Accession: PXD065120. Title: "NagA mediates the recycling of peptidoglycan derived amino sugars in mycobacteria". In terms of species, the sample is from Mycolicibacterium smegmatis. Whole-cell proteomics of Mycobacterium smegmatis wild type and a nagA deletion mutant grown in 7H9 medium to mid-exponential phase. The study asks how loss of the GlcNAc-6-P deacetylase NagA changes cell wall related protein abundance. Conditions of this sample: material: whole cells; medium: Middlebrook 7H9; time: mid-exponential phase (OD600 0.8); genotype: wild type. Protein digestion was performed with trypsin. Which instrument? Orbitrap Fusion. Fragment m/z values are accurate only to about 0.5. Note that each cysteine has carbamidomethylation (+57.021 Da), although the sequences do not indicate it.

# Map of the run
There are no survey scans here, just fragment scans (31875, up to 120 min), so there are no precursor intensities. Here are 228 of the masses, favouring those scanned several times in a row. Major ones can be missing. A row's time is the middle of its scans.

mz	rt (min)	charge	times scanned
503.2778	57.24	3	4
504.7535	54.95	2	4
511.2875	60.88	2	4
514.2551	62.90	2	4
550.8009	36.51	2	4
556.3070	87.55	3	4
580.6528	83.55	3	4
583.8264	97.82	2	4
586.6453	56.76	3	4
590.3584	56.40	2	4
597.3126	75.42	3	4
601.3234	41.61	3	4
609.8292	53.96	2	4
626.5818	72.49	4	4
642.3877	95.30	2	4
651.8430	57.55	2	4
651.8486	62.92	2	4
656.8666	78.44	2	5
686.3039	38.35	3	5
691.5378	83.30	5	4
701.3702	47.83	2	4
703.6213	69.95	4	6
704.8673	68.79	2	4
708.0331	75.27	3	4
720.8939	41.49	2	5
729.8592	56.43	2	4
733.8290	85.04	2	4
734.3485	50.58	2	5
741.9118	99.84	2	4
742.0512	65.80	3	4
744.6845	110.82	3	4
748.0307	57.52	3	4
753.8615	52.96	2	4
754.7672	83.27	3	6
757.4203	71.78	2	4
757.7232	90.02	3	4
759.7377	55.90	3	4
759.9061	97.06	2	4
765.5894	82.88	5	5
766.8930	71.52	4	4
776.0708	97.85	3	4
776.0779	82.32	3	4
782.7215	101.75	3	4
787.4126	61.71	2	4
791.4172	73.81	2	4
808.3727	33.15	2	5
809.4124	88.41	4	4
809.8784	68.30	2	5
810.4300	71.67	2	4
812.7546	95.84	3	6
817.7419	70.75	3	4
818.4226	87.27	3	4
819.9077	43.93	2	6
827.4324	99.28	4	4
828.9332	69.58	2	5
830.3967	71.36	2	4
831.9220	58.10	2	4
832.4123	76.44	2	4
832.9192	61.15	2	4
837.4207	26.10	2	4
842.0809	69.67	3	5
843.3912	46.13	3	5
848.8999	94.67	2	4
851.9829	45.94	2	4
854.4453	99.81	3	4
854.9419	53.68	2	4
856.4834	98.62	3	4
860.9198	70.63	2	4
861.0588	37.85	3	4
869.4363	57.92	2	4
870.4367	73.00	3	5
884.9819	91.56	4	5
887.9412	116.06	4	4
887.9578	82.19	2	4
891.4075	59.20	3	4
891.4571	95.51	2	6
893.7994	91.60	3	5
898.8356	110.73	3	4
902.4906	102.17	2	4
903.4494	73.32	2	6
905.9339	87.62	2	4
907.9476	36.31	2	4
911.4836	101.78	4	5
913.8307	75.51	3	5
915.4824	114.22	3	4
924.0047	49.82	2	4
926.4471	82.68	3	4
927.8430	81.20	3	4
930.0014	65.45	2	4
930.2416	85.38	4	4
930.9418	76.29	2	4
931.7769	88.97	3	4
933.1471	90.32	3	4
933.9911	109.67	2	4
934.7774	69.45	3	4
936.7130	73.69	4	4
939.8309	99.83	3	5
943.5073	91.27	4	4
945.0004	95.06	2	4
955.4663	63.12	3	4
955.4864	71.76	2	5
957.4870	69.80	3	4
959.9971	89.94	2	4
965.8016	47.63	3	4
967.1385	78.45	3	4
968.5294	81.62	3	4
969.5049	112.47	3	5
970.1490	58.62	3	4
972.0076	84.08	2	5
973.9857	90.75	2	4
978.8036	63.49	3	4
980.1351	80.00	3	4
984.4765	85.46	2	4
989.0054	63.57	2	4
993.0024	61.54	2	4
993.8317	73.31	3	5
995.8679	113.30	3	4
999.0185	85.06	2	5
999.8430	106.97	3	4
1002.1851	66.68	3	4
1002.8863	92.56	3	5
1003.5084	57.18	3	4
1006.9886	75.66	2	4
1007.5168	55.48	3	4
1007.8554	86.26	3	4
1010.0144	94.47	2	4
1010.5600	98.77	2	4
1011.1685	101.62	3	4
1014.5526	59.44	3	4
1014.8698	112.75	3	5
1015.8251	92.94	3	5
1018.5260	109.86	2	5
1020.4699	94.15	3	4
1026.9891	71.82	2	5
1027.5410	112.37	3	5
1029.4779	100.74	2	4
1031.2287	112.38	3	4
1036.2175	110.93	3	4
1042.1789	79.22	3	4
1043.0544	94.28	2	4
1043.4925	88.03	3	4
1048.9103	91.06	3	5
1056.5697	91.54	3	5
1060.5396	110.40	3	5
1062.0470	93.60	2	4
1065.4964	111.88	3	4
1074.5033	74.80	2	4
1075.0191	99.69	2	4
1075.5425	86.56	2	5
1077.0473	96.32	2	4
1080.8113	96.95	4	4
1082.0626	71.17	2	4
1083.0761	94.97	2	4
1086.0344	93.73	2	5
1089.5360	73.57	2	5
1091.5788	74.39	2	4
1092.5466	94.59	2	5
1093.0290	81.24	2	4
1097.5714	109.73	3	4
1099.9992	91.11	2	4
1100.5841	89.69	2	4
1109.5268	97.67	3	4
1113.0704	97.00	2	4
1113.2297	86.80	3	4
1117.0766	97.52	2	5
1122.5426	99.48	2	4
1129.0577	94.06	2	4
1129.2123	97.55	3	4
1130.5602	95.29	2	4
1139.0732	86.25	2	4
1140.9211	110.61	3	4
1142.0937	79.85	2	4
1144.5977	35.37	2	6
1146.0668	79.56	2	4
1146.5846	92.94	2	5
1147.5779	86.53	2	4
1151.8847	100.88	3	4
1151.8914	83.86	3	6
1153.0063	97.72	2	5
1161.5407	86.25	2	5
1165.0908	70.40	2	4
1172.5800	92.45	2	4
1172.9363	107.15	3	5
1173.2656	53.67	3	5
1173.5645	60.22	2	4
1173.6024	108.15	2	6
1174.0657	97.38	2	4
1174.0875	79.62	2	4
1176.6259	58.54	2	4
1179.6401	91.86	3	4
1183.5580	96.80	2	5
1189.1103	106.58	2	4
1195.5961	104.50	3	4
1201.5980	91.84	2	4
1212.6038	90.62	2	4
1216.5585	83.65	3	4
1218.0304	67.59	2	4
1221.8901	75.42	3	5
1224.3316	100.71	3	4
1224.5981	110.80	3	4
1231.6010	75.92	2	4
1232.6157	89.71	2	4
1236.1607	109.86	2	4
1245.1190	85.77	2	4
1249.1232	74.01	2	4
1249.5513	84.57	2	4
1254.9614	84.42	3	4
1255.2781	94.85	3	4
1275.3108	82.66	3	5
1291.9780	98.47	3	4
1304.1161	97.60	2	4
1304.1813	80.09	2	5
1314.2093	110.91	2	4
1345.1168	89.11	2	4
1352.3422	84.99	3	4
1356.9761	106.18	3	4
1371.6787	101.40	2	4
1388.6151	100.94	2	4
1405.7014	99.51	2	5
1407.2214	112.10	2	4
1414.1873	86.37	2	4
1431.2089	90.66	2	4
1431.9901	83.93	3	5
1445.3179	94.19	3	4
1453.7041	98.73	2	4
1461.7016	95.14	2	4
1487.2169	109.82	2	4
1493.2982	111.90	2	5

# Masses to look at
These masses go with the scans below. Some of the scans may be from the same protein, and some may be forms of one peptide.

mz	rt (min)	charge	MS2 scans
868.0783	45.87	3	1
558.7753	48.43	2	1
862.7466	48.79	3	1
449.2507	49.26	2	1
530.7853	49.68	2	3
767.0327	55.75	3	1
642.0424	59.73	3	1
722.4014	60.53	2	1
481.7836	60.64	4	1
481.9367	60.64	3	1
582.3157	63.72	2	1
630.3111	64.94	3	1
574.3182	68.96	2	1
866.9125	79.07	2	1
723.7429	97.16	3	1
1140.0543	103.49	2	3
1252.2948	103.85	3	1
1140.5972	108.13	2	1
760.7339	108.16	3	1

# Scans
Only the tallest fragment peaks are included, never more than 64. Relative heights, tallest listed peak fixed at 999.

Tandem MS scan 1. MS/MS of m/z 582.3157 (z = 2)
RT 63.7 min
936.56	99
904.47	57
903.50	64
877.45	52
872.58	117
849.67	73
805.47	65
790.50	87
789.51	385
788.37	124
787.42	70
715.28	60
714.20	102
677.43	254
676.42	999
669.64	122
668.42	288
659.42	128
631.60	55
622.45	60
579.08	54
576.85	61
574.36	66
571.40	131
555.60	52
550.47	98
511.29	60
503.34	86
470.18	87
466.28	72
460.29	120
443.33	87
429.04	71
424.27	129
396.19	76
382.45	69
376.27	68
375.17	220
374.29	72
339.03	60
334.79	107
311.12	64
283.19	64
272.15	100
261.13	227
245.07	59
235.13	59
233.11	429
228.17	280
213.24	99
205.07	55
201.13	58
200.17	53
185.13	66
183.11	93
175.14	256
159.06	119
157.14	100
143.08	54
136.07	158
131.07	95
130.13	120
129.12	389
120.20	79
Call: GGIM[+15.9949]LPIYQR, 0.99
Source protein: Integral membrane protein (MSMEI_6600, I7GG50)
Annotated peaks: 136.07 immonium Y, 157.14 y1-H2O, 175.14 y1, 200.17 a3, 228.17 b3, 375.17 b4, 376.27 b4 13C, 466.28 y3, 470.18 b5-H2O, 659.42 y5-NH3, 676.42 y5, 677.43 y5 13C, 789.51 y6, 790.50 y6 13C, 936.56 y7

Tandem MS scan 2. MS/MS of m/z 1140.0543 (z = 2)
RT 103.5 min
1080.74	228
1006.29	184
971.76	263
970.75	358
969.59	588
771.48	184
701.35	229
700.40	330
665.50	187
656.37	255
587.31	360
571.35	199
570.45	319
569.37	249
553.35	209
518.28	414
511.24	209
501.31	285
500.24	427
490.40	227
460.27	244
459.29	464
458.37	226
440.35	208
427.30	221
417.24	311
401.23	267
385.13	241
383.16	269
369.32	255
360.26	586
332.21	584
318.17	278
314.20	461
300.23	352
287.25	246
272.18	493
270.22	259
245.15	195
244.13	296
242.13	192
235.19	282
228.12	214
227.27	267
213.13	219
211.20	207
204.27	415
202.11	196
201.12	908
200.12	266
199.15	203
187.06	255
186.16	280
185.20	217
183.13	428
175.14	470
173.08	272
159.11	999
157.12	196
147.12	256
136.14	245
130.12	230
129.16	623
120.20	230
Call: EAMWLSFDSDQPTALQVGVGK, 0.99
Source protein: Integral membrane protein (MSMEI_6600, I7GG50)
Annotated peaks: 120.20 immonium F, 129.16 y1-H2O, 147.12 y1, 159.11 immonium W, 173.08 a2, 183.13 b2-H2O, 186.16 y2-H2O, 201.12 b2, 204.27 y2, 314.20 b3-H2O, 332.21 b3, 360.26 y4, 459.29 y5, 500.24 b4-H2O, 518.28 b4, 569.37 y6-H2O, 587.31 y6, 700.40 y7, 771.48 y8, 969.59 y10, 970.75 y10 13C

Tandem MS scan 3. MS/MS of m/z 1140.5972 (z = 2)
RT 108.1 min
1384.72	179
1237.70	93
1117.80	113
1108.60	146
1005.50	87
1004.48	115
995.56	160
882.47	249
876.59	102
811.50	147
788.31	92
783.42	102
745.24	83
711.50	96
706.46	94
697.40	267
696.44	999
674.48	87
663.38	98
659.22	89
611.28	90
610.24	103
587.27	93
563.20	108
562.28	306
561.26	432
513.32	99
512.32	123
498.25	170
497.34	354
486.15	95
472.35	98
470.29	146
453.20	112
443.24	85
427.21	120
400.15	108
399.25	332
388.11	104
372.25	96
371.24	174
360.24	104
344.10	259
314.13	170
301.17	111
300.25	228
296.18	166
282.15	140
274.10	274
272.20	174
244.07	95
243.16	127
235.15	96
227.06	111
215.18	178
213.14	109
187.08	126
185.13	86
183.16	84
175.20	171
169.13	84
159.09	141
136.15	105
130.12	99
Call: EIAAPSDVIFELIADPAQQPR, 0.99
Source protein: Transcriptional regulator, TetR family protein (MSMEG_0859, A0QQS3)
Annotated peaks: 175.20 y1, 215.18 a2, 243.16 b2, 272.20 y2, 296.18 b3-H2O, 314.13 b3, 696.44 y6, 697.40 y6 13C, 783.42 b8, 811.50 y7, 882.47 y8, 995.56 y9, 1108.60 y10, 1237.70 y11, 1384.72 y12

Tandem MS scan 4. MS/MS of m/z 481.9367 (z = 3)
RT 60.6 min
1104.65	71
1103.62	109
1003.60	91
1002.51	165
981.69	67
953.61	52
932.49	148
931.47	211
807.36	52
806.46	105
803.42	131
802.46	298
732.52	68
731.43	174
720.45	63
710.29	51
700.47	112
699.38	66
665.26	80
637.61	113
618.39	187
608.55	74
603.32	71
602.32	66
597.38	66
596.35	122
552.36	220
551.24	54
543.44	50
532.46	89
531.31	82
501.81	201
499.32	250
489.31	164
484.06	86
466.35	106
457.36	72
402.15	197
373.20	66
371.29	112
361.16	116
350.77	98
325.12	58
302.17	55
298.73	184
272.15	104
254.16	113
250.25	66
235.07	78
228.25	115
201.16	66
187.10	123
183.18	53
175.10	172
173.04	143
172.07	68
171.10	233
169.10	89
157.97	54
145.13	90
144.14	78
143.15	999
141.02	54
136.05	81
Call: AVGLTAEALEKWR, 0.99
Source protein: Integral membrane protein (MSMEI_6600, I7GG50)
Annotated peaks: 143.15 a2, 171.10 b2, 175.10 y1, 228.25 b3, 361.16 y2, 402.15 y6++, 457.36 y7-H2O++, 466.35 y7++, 489.31 y3, 501.81 y8++, 543.44 y9-H2O++, 552.36 y9++, 618.39 y4, 637.61 y11++, 731.43 y5, 732.52 y5 13C, 802.46 y6, 803.42 y6 13C, 931.47 y7, 932.49 y7 13C, 1002.51 y8, 1003.60 y8 13C, 1103.62 y9, 1104.65 y9 13C

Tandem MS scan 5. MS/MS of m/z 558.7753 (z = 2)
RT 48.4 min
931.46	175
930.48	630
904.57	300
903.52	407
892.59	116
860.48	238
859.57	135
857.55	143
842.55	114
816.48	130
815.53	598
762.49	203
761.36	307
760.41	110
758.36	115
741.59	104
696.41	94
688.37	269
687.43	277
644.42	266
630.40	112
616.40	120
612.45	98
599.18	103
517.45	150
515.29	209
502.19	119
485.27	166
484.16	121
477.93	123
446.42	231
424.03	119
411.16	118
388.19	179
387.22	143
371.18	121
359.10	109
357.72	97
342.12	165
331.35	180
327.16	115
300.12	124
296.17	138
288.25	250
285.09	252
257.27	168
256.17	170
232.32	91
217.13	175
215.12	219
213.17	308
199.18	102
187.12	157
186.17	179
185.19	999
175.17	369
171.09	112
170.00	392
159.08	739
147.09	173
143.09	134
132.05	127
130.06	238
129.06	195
Call: WDGNENLLR, 0.99
Source protein: Transcriptional regulator, TetR family protein (MSMEG_0859, A0QQS3)
Annotated peaks: 175.17 y1, 288.25 y2, 359.10 b3, 515.29 y4, 644.42 y5, 758.36 y6, 815.53 y7, 816.48 y7 13C, 930.48 y8, 931.46 y8 13C

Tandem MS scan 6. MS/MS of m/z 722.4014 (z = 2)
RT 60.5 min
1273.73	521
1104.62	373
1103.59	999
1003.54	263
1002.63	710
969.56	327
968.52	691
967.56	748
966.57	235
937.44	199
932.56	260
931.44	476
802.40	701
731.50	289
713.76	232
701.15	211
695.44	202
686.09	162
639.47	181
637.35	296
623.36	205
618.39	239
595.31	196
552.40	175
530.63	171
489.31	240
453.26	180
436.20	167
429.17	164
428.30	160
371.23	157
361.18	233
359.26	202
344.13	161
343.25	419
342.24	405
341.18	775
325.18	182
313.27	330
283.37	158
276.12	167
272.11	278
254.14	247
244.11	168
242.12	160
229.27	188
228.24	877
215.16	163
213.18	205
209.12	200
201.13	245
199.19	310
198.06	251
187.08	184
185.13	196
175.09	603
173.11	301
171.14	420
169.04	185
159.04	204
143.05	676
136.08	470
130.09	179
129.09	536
The same neutral mass as scan 4, at another charge and at about the same time. Recurring here: scan 4's y4, y5, y6, y7, y8, y9, y9++ and y11++.
Call: AVGLTAEALEKWR, 0.99
Source protein: Integral membrane protein (MSMEI_6600, I7GG50)
Annotated peaks: 143.05 a2, 159.04 immonium W, 171.14 b2, 175.09 y1, 228.24 b3, 313.27 a4, 341.18 b4, 343.25 y2-H2O, 361.18 y2, 489.31 y3, 552.40 y9++, 618.39 y4, 637.35 y11++, 695.44 b8-H2O, 731.50 y5, 802.40 y6, 931.44 y7, 932.56 y7 13C, 937.44 b10-H2O, 1002.63 y8, 1003.54 y8 13C, 1103.59 y9, 1104.62 y9 13C, 1273.73 y11

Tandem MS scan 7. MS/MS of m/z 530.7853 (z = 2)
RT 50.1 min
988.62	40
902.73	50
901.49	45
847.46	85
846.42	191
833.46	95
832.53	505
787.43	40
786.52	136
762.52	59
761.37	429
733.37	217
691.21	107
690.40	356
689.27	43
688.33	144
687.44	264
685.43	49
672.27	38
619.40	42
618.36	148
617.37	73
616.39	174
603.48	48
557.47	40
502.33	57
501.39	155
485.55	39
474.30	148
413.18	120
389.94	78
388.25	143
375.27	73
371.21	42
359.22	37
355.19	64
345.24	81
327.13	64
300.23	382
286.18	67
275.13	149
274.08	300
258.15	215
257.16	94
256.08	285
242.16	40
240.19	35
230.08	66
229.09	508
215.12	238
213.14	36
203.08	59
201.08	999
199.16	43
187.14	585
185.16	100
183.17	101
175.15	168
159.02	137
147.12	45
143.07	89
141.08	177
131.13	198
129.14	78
Call: DLAASEVLSR, 0.98
Source protein: Integral membrane protein (MSMEI_6600, I7GG50)
Annotated peaks: 175.15 y1, 201.08 a2, 229.09 b2, 300.23 b3, 371.21 b4, 375.27 y3, 474.30 y4, 603.48 y5, 690.40 y6, 691.21 y6 13C, 761.37 y7, 762.52 y7 13C, 832.53 y8, 833.46 y8 13C

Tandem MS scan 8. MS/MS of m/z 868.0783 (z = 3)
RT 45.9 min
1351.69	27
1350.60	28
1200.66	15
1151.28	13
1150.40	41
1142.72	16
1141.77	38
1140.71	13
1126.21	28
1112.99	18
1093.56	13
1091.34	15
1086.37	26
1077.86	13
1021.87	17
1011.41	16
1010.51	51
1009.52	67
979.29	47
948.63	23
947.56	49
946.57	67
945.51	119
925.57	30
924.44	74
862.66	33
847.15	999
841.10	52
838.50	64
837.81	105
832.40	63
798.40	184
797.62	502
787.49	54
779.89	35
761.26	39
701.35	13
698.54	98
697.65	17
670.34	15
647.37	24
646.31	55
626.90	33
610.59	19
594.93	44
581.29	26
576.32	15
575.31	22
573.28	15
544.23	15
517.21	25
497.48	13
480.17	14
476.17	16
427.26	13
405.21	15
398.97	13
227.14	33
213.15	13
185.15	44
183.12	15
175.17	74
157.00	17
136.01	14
Call: M[+15.9949]RQEVYADSRPLTDYDETGALR, 0.99
Source protein: Integral membrane protein (MSMEI_6600, I7GG50)
Annotated peaks: 175.17 y1, 517.21 y5, 626.90 b10++, 646.31 y6, 647.37 y6 13C, 797.62 y14++, 924.44 y8, 925.57 y8 13C, 1009.52 b8, 1010.51 b8 13C, 1350.60 y12, 1351.69 y12 13C

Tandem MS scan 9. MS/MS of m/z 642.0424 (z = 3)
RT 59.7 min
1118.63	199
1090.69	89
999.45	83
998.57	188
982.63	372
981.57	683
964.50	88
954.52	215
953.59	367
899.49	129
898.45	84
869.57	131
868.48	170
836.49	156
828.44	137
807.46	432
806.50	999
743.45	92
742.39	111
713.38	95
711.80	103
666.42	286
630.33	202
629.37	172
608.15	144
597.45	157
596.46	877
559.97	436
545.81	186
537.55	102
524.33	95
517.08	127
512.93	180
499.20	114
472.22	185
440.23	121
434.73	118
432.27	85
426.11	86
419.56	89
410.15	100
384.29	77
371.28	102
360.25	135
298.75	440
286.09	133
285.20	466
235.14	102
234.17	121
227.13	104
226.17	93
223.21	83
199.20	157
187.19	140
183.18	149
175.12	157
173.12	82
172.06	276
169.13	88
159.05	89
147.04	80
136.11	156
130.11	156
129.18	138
Call: TLRIPETGLHPLPPGLGR, 0.99
Source protein: Integral membrane protein (MSMEI_6600, I7GG50)
Annotated peaks: 175.12 y1, 187.19 a2, 298.75 y6++, 371.28 b3, 384.29 y4-H2O, 434.73 b8++, 472.22 y9++, 499.20 y5, 559.97 b10++, 596.46 y6, 597.45 y6 13C, 608.15 y12++ or b11++, 713.38 b13++, 806.50 y8, 807.46 y8 13C, 868.48 b8, 981.57 b9, 982.63 b9 13C, 1118.63 b10

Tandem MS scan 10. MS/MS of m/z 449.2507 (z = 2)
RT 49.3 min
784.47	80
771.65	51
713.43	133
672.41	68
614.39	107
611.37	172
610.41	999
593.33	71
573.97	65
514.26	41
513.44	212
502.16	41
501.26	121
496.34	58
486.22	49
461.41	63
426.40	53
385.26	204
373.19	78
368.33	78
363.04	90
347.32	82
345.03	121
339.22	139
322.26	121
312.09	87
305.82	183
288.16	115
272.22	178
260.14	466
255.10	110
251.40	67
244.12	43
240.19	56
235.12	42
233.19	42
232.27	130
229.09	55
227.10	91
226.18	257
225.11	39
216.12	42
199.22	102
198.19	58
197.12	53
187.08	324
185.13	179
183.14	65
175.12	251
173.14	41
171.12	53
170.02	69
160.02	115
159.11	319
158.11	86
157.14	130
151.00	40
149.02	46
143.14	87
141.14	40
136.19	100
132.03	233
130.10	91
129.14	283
Call: TWPQIPR, 0.98
Source protein: DUF3097 domain-containing protein (MSMEI_2945, I7GAA3)
Annotated peaks: 157.14 y1-H2O, 159.11 immonium W, 175.12 y1, 260.14 a2, 272.22 y2, 288.16 b2, 305.82 y5++, 385.26 b3 or y3, 513.44 y4, 514.26 y4 13C, 593.33 y5-NH3, 610.41 y5, 611.37 y5 13C

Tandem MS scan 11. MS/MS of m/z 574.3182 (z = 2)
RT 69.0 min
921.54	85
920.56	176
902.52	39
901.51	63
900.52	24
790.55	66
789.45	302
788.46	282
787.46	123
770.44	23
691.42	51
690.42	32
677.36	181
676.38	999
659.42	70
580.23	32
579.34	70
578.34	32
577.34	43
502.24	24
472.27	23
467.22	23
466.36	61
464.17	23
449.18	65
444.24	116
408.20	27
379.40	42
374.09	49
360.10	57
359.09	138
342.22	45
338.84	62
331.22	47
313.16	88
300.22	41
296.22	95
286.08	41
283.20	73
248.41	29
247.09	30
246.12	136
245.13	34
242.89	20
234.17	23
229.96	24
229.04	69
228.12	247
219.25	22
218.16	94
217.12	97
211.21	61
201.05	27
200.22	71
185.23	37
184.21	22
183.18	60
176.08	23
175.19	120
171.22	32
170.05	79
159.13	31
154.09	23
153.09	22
Against scan 1, this peptide measures about 15.99 Da lighter. Shared peaks include scan 1's b3, y1, y3, y5 and y6. Shifted by that mass: that scan's b4 to 359.09, y7 to 920.56.
Call: GGIMLPIYQR, 0.99
Source protein: Integral membrane protein (MSMEI_6600, I7GG50)
Annotated peaks: 175.19 y1, 200.22 a3, 228.12 b3, 331.22 a4, 359.09 b4, 444.24 a5, 449.18 y3-NH3, 466.36 y3, 467.22 y3 13C, 472.27 b5, 579.34 y4, 580.23 y4 13C, 659.42 y5-NH3, 676.38 y5, 677.36 y5 13C, 789.45 y6, 790.55 y6 13C, 920.56 y7, 921.54 y7 13C

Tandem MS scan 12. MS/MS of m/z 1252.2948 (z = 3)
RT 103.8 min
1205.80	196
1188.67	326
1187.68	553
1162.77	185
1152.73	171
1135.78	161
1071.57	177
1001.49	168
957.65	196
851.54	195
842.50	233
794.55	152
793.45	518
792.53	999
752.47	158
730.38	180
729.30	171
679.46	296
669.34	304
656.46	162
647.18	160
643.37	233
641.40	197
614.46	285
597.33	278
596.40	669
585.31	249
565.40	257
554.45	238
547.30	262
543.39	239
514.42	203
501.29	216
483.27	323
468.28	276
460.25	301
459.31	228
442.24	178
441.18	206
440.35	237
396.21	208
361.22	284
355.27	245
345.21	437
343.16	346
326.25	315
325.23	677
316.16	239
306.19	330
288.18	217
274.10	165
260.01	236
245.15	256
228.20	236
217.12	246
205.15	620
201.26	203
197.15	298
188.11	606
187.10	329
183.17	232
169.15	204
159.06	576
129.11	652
Call: SVGEKLDIDDDPFVPVKPGTVIPIGGASADTVSDGTW, 0.90
Source protein: Integral membrane protein (MSMEI_6600, I7GG50)
Annotated peaks: 159.06 immonium W, 169.15 b2-H2O, 187.10 b2 or y1-H2O, 205.15 y1, 288.18 y2-H2O, 306.19 y2, 355.27 b4-H2O, 483.27 b5-H2O, 501.29 b5, 547.30 y5-H2O, 565.40 y5, 596.40 b6-H2O, 597.33 b6-H2O 13C, 614.46 b6, 729.30 b7, 842.50 b8, 957.65 b9, 1152.73 b22-H2O++, 1162.77 y24++, 1187.68 b11, 1188.67 b11 13C

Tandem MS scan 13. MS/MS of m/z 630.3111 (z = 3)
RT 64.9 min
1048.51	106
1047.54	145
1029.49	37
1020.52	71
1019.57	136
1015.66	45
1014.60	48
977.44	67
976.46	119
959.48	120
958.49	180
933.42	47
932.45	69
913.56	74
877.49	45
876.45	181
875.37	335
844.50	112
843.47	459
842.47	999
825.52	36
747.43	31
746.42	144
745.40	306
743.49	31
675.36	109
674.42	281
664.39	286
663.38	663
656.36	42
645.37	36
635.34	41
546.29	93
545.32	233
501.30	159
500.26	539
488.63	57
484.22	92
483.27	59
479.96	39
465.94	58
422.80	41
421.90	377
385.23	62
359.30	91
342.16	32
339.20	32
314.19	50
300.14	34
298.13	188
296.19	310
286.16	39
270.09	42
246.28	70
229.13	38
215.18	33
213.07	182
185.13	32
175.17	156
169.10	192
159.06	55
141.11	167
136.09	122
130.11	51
Call: RVEDYPDTAPAEWLAR, 0.99
Source protein: Integral membrane protein (MSMEI_6600, I7GG50)
Annotated peaks: 136.09 immonium Y, 159.06 immonium W, 175.17 y1, 229.13 y2-NH3, 246.28 y2, 359.30 y3, 385.23 b3, 421.90 y7++, 483.27 b4-NH3, 500.26 b4, 501.30 b4 13C, 545.32 y4, 546.29 y4 13C, 635.34 a5, 645.37 b5-H2O, 656.36 y5-H2O, 663.38 b5, 664.39 b5 13C, 674.42 y5, 675.36 y5 13C, 745.40 y6, 746.42 y6 13C, 825.52 y7-NH3, 842.47 y7, 843.47 y7 13C, 875.37 b7, 876.45 b7 13C, 913.56 y8, 958.49 b8-H2O, 959.48 b8-H2O 13C, 976.46 b8, 977.44 b8 13C, 1014.60 y9, 1029.49 b9-H2O, 1047.54 b9, 1048.51 b9 13C

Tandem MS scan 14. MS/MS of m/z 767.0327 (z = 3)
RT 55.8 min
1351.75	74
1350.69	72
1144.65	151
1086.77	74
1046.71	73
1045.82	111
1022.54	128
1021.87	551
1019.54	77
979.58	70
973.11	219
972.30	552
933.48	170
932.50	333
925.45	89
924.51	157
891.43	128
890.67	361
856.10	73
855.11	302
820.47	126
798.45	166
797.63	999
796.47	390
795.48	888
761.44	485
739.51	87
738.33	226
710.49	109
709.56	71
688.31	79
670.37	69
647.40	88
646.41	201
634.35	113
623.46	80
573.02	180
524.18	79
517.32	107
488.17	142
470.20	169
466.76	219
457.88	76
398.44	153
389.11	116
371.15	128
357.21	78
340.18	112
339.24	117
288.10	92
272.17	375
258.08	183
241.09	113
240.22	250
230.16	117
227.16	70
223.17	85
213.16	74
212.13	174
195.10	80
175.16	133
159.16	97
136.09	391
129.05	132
Against scan 8, this peptide measures about 303.14 Da lighter. The peaks in common include scan 8's y1, y5, y6, y8, y12 and y14++.
Call: QEVYADSRPLTDYDETGALR, 0.99
Source protein: Integral membrane protein (MSMEI_6600, I7GG50)
Annotated peaks: 136.09 immonium Y, 175.16 y1, 230.16 a2, 240.22 b2-H2O, 258.08 b2, 288.10 y2, 339.24 b3-H2O, 357.21 b3, 398.44 y4-H2O, 517.32 y5, 524.18 b9++, 646.41 y6, 647.40 y6 13C, 761.44 y7, 797.63 y14++, 855.11 y15++, 890.67 y16++, 924.51 y8, 925.45 y8 13C, 932.50 b8-NH3, 933.48 b8-NH3 13C, 972.30 y17++, 1021.87 y18++, 1022.54 y9-NH3, 1350.69 y12, 1351.75 y12 13C

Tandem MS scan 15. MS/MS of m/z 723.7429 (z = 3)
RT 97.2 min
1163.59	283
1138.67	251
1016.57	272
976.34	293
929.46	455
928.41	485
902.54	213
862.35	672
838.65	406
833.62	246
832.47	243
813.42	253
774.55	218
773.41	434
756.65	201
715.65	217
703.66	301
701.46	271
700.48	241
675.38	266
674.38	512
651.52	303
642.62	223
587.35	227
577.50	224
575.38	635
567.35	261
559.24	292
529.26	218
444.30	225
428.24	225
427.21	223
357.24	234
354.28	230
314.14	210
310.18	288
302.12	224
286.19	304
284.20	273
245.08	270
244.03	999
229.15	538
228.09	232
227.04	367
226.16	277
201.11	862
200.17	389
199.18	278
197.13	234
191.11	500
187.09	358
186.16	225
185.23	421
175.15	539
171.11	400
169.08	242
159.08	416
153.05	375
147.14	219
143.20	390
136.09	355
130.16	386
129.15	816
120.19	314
Call: AFPMGPGFLIDGKPVILTAPK, 0.99
Source protein: DUF3097 domain-containing protein (MSMEI_2945, I7GAA3)
Annotated peaks: 120.19 immonium F, 129.15 y1-H2O, 147.14 y1, 191.11 a2, 201.11 b2-H2O, 226.16 y2-H2O, 244.03 y2, 529.26 y5, 575.38 y17+++, 642.62 y6, 756.65 y14++, 833.62 y16++, 838.65 y8, 862.35 y17++, 928.41 b18++, 976.34 y19++, 1138.67 y11

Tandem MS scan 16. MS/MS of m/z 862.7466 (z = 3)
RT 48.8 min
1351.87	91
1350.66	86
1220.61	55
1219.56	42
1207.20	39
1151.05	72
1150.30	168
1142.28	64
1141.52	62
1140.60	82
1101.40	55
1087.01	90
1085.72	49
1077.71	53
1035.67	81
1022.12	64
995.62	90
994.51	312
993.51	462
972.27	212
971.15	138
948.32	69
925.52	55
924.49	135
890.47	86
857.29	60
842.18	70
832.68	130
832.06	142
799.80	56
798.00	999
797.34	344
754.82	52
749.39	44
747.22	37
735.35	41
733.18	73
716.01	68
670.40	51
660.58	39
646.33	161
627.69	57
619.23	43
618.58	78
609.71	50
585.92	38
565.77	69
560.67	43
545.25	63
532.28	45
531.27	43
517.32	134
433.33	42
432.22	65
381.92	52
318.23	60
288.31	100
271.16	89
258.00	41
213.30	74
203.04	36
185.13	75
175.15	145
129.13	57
Relative to scan 8, the neutral mass is about 16.00 Da lighter. Recurring here: scan 8's y1, y5, y6, y8, y12 and y14++. Moved by the same mass: that scan's b8 to 993.51.
Call: MRQEVYADSRPLTDYDETGALR, 0.99
Source protein: Integral membrane protein (MSMEI_6600, I7GG50)
Annotated peaks: 175.15 y1, 271.16 b2-NH3 or y2-NH3, 288.31 y2, 517.32 y5, 545.25 b4, 646.33 y6, 797.34 y14++, 832.06 b14++, 890.47 y16++, 924.49 y8, 925.52 y8 13C, 971.15 b16++, 972.27 y17++, 993.51 b8, 994.51 b8 13C, 1035.67 b17++, 1140.60 y10, 1141.52 y10 13C, 1150.30 y20++ or b20++, 1350.66 y12

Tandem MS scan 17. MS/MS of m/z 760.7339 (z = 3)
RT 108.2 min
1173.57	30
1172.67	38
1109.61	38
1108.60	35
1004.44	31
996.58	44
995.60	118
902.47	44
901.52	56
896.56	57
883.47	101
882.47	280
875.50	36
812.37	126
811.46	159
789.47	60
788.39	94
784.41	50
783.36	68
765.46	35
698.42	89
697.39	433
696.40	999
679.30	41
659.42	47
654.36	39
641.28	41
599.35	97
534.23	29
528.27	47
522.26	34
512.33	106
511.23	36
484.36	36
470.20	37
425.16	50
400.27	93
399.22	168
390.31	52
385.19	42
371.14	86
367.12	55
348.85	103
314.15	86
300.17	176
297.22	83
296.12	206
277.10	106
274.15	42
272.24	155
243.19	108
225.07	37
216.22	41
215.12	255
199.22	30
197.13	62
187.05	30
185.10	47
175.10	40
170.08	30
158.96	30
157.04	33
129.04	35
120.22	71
The same neutral mass as scan 3, at another charge and at about the same time. Shared peaks include that scan's b8, y1, y2, y6, y7, y8, y9 and y10.
Call: EIAAPSDVIFELIADPAQQPR, 0.99
Source protein: Transcriptional regulator, TetR family protein (MSMEG_0859, A0QQS3)
Annotated peaks: 120.22 immonium F, 175.10 y1, 215.12 a2, 225.07 b2-H2O, 243.19 b2, 272.24 y2, 296.12 b3-H2O, 300.17 y5++, 314.15 b3, 348.85 y6++, 385.19 b4, 400.27 y3, 522.26 b10++, 528.27 y4, 599.35 y5, 696.40 y6, 697.39 y6 13C, 765.46 b8-H2O, 783.36 b8, 811.46 y7, 882.47 y8, 883.47 y8 13C, 896.56 b9, 995.60 y9, 996.58 y9 13C, 1108.60 y10, 1172.67 b11, 1173.57 b11 13C

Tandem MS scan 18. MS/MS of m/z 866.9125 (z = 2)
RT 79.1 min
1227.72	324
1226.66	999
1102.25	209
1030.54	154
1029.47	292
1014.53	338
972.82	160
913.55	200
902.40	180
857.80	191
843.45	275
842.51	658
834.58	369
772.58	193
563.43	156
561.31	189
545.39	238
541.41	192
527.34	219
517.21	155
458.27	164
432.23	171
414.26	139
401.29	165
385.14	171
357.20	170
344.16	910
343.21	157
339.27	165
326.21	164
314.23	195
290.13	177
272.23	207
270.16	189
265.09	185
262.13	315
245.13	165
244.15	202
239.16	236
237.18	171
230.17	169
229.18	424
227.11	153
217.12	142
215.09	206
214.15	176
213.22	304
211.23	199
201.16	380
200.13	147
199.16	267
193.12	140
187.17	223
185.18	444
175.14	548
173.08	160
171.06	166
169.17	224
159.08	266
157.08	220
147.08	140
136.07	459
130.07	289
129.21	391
Relative to scan 13, this peptide measures about 156.10 Da lighter. Shared peaks include that scan's y1, y4, y7, y8 and y9. Shifted by that mass: that scan's b3 to 229.18 (b2 here), b4 to 344.16 (b3 here).
Call: VEDYPDTAPAEWLAR, 0.99
Source protein: Integral membrane protein (MSMEI_6600, I7GG50)
Annotated peaks: 136.07 immonium Y, 157.08 y1-H2O, 159.08 immonium W, 175.14 y1, 201.16 a2, 211.23 b2-H2O, 229.18 b2, 326.21 b3-H2O, 344.16 b3, 527.34 y4-H2O, 545.39 y4, 842.51 y7, 843.45 y7 13C, 857.80 p-H2O++, 913.55 y8, 1014.53 y9, 1226.66 y11, 1227.72 y11 13C

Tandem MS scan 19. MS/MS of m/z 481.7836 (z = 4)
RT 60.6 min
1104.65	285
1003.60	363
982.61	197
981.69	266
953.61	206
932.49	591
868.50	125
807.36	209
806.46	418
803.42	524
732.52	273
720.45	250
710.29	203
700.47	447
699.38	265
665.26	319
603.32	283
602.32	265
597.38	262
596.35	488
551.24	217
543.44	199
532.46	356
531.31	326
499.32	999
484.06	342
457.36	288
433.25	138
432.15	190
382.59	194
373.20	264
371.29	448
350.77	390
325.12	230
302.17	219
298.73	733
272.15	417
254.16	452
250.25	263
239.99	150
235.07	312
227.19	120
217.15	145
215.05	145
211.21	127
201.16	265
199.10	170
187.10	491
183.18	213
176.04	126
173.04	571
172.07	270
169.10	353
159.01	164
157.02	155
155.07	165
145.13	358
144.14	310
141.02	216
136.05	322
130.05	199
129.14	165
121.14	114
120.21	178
Same neutral mass as scan 9, in a different charge state. Shared peaks include that scan's b3, b8, b9, y5, y6, y6++ and y8.
Call: TLRIPETGLHPLPPGLGR, 0.99
Source protein: Integral membrane protein (MSMEI_6600, I7GG50)
Annotated peaks: 187.10 a2, 215.05 b2, 250.25 y5++, 298.73 y6++, 371.29 b3, 499.32 y5, 596.35 y6, 665.26 b12++, 710.29 b6, 806.46 y8, 807.36 y8 13C, 868.50 b8, 981.69 b9, 982.61 b9 13C

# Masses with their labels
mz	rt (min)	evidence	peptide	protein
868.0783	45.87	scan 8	M[+15.9949]RQEVYADSRPLTDYDETGALR	Integral membrane protein (I7GG50)
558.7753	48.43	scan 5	WDGNENLLR	Transcriptional regulator, TetR family protein (A0QQS3)
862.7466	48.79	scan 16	MRQEVYADSRPLTDYDETGALR	Integral membrane protein (I7GG50)
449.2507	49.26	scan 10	TWPQIPR	DUF3097 domain-containing protein (I7GAA3)
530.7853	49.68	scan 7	DLAASEVLSR	Integral membrane protein (I7GG50)
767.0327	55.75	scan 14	QEVYADSRPLTDYDETGALR	Integral membrane protein (I7GG50)
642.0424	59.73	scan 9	TLRIPETGLHPLPPGLGR	Integral membrane protein (I7GG50)
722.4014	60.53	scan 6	AVGLTAEALEKWR	Integral membrane protein (I7GG50)
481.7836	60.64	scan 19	TLRIPETGLHPLPPGLGR	Integral membrane protein (I7GG50)
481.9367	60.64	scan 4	AVGLTAEALEKWR	Integral membrane protein (I7GG50)
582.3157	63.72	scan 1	GGIM[+15.9949]LPIYQR	Integral membrane protein (I7GG50)
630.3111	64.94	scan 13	RVEDYPDTAPAEWLAR	Integral membrane protein (I7GG50)
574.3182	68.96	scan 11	GGIMLPIYQR	Integral membrane protein (I7GG50)
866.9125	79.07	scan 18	VEDYPDTAPAEWLAR	Integral membrane protein (I7GG50)
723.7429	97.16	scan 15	AFPMGPGFLIDGKPVILTAPK	DUF3097 domain-containing protein (I7GAA3)
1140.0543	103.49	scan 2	EAMWLSFDSDQPTALQVGVGK	Integral membrane protein (I7GG50)
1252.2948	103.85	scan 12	SVGEKLDIDDDPFVPVKPGTVIPIGGASADTVSDGTW	Integral membrane protein (I7GG50)
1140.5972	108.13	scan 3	EIAAPSDVIFELIADPAQQPR	Transcriptional regulator, TetR family protein (A0QQS3)
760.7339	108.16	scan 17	EIAAPSDVIFELIADPAQQPR	Transcriptional regulator, TetR family protein (A0QQS3)

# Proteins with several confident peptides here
- Scans 1, 2, 4, 6, 7, 8, 9, 11, 12, 13, 14, 16, 18 and 19: 10 peptides of Integral membrane protein (MSMEI_6600, I7GG50). These scans cover residues 26-43, 48-94, 164-176, 215-236, 282-291 and 294-330 of its 330 residues.
- Scans 3, 5 and 17: 2 peptides of Transcriptional regulator, TetR family protein (MSMEG_0859, A0QQS3). These scans cover residues 202-231 of its 337 residues.
- Scans 10 and 15: 2 peptides of DUF3097 domain-containing protein (MSMEI_2945, I7GAA3). These scans cover residues 63-83 and 213-219 of its 277 residues.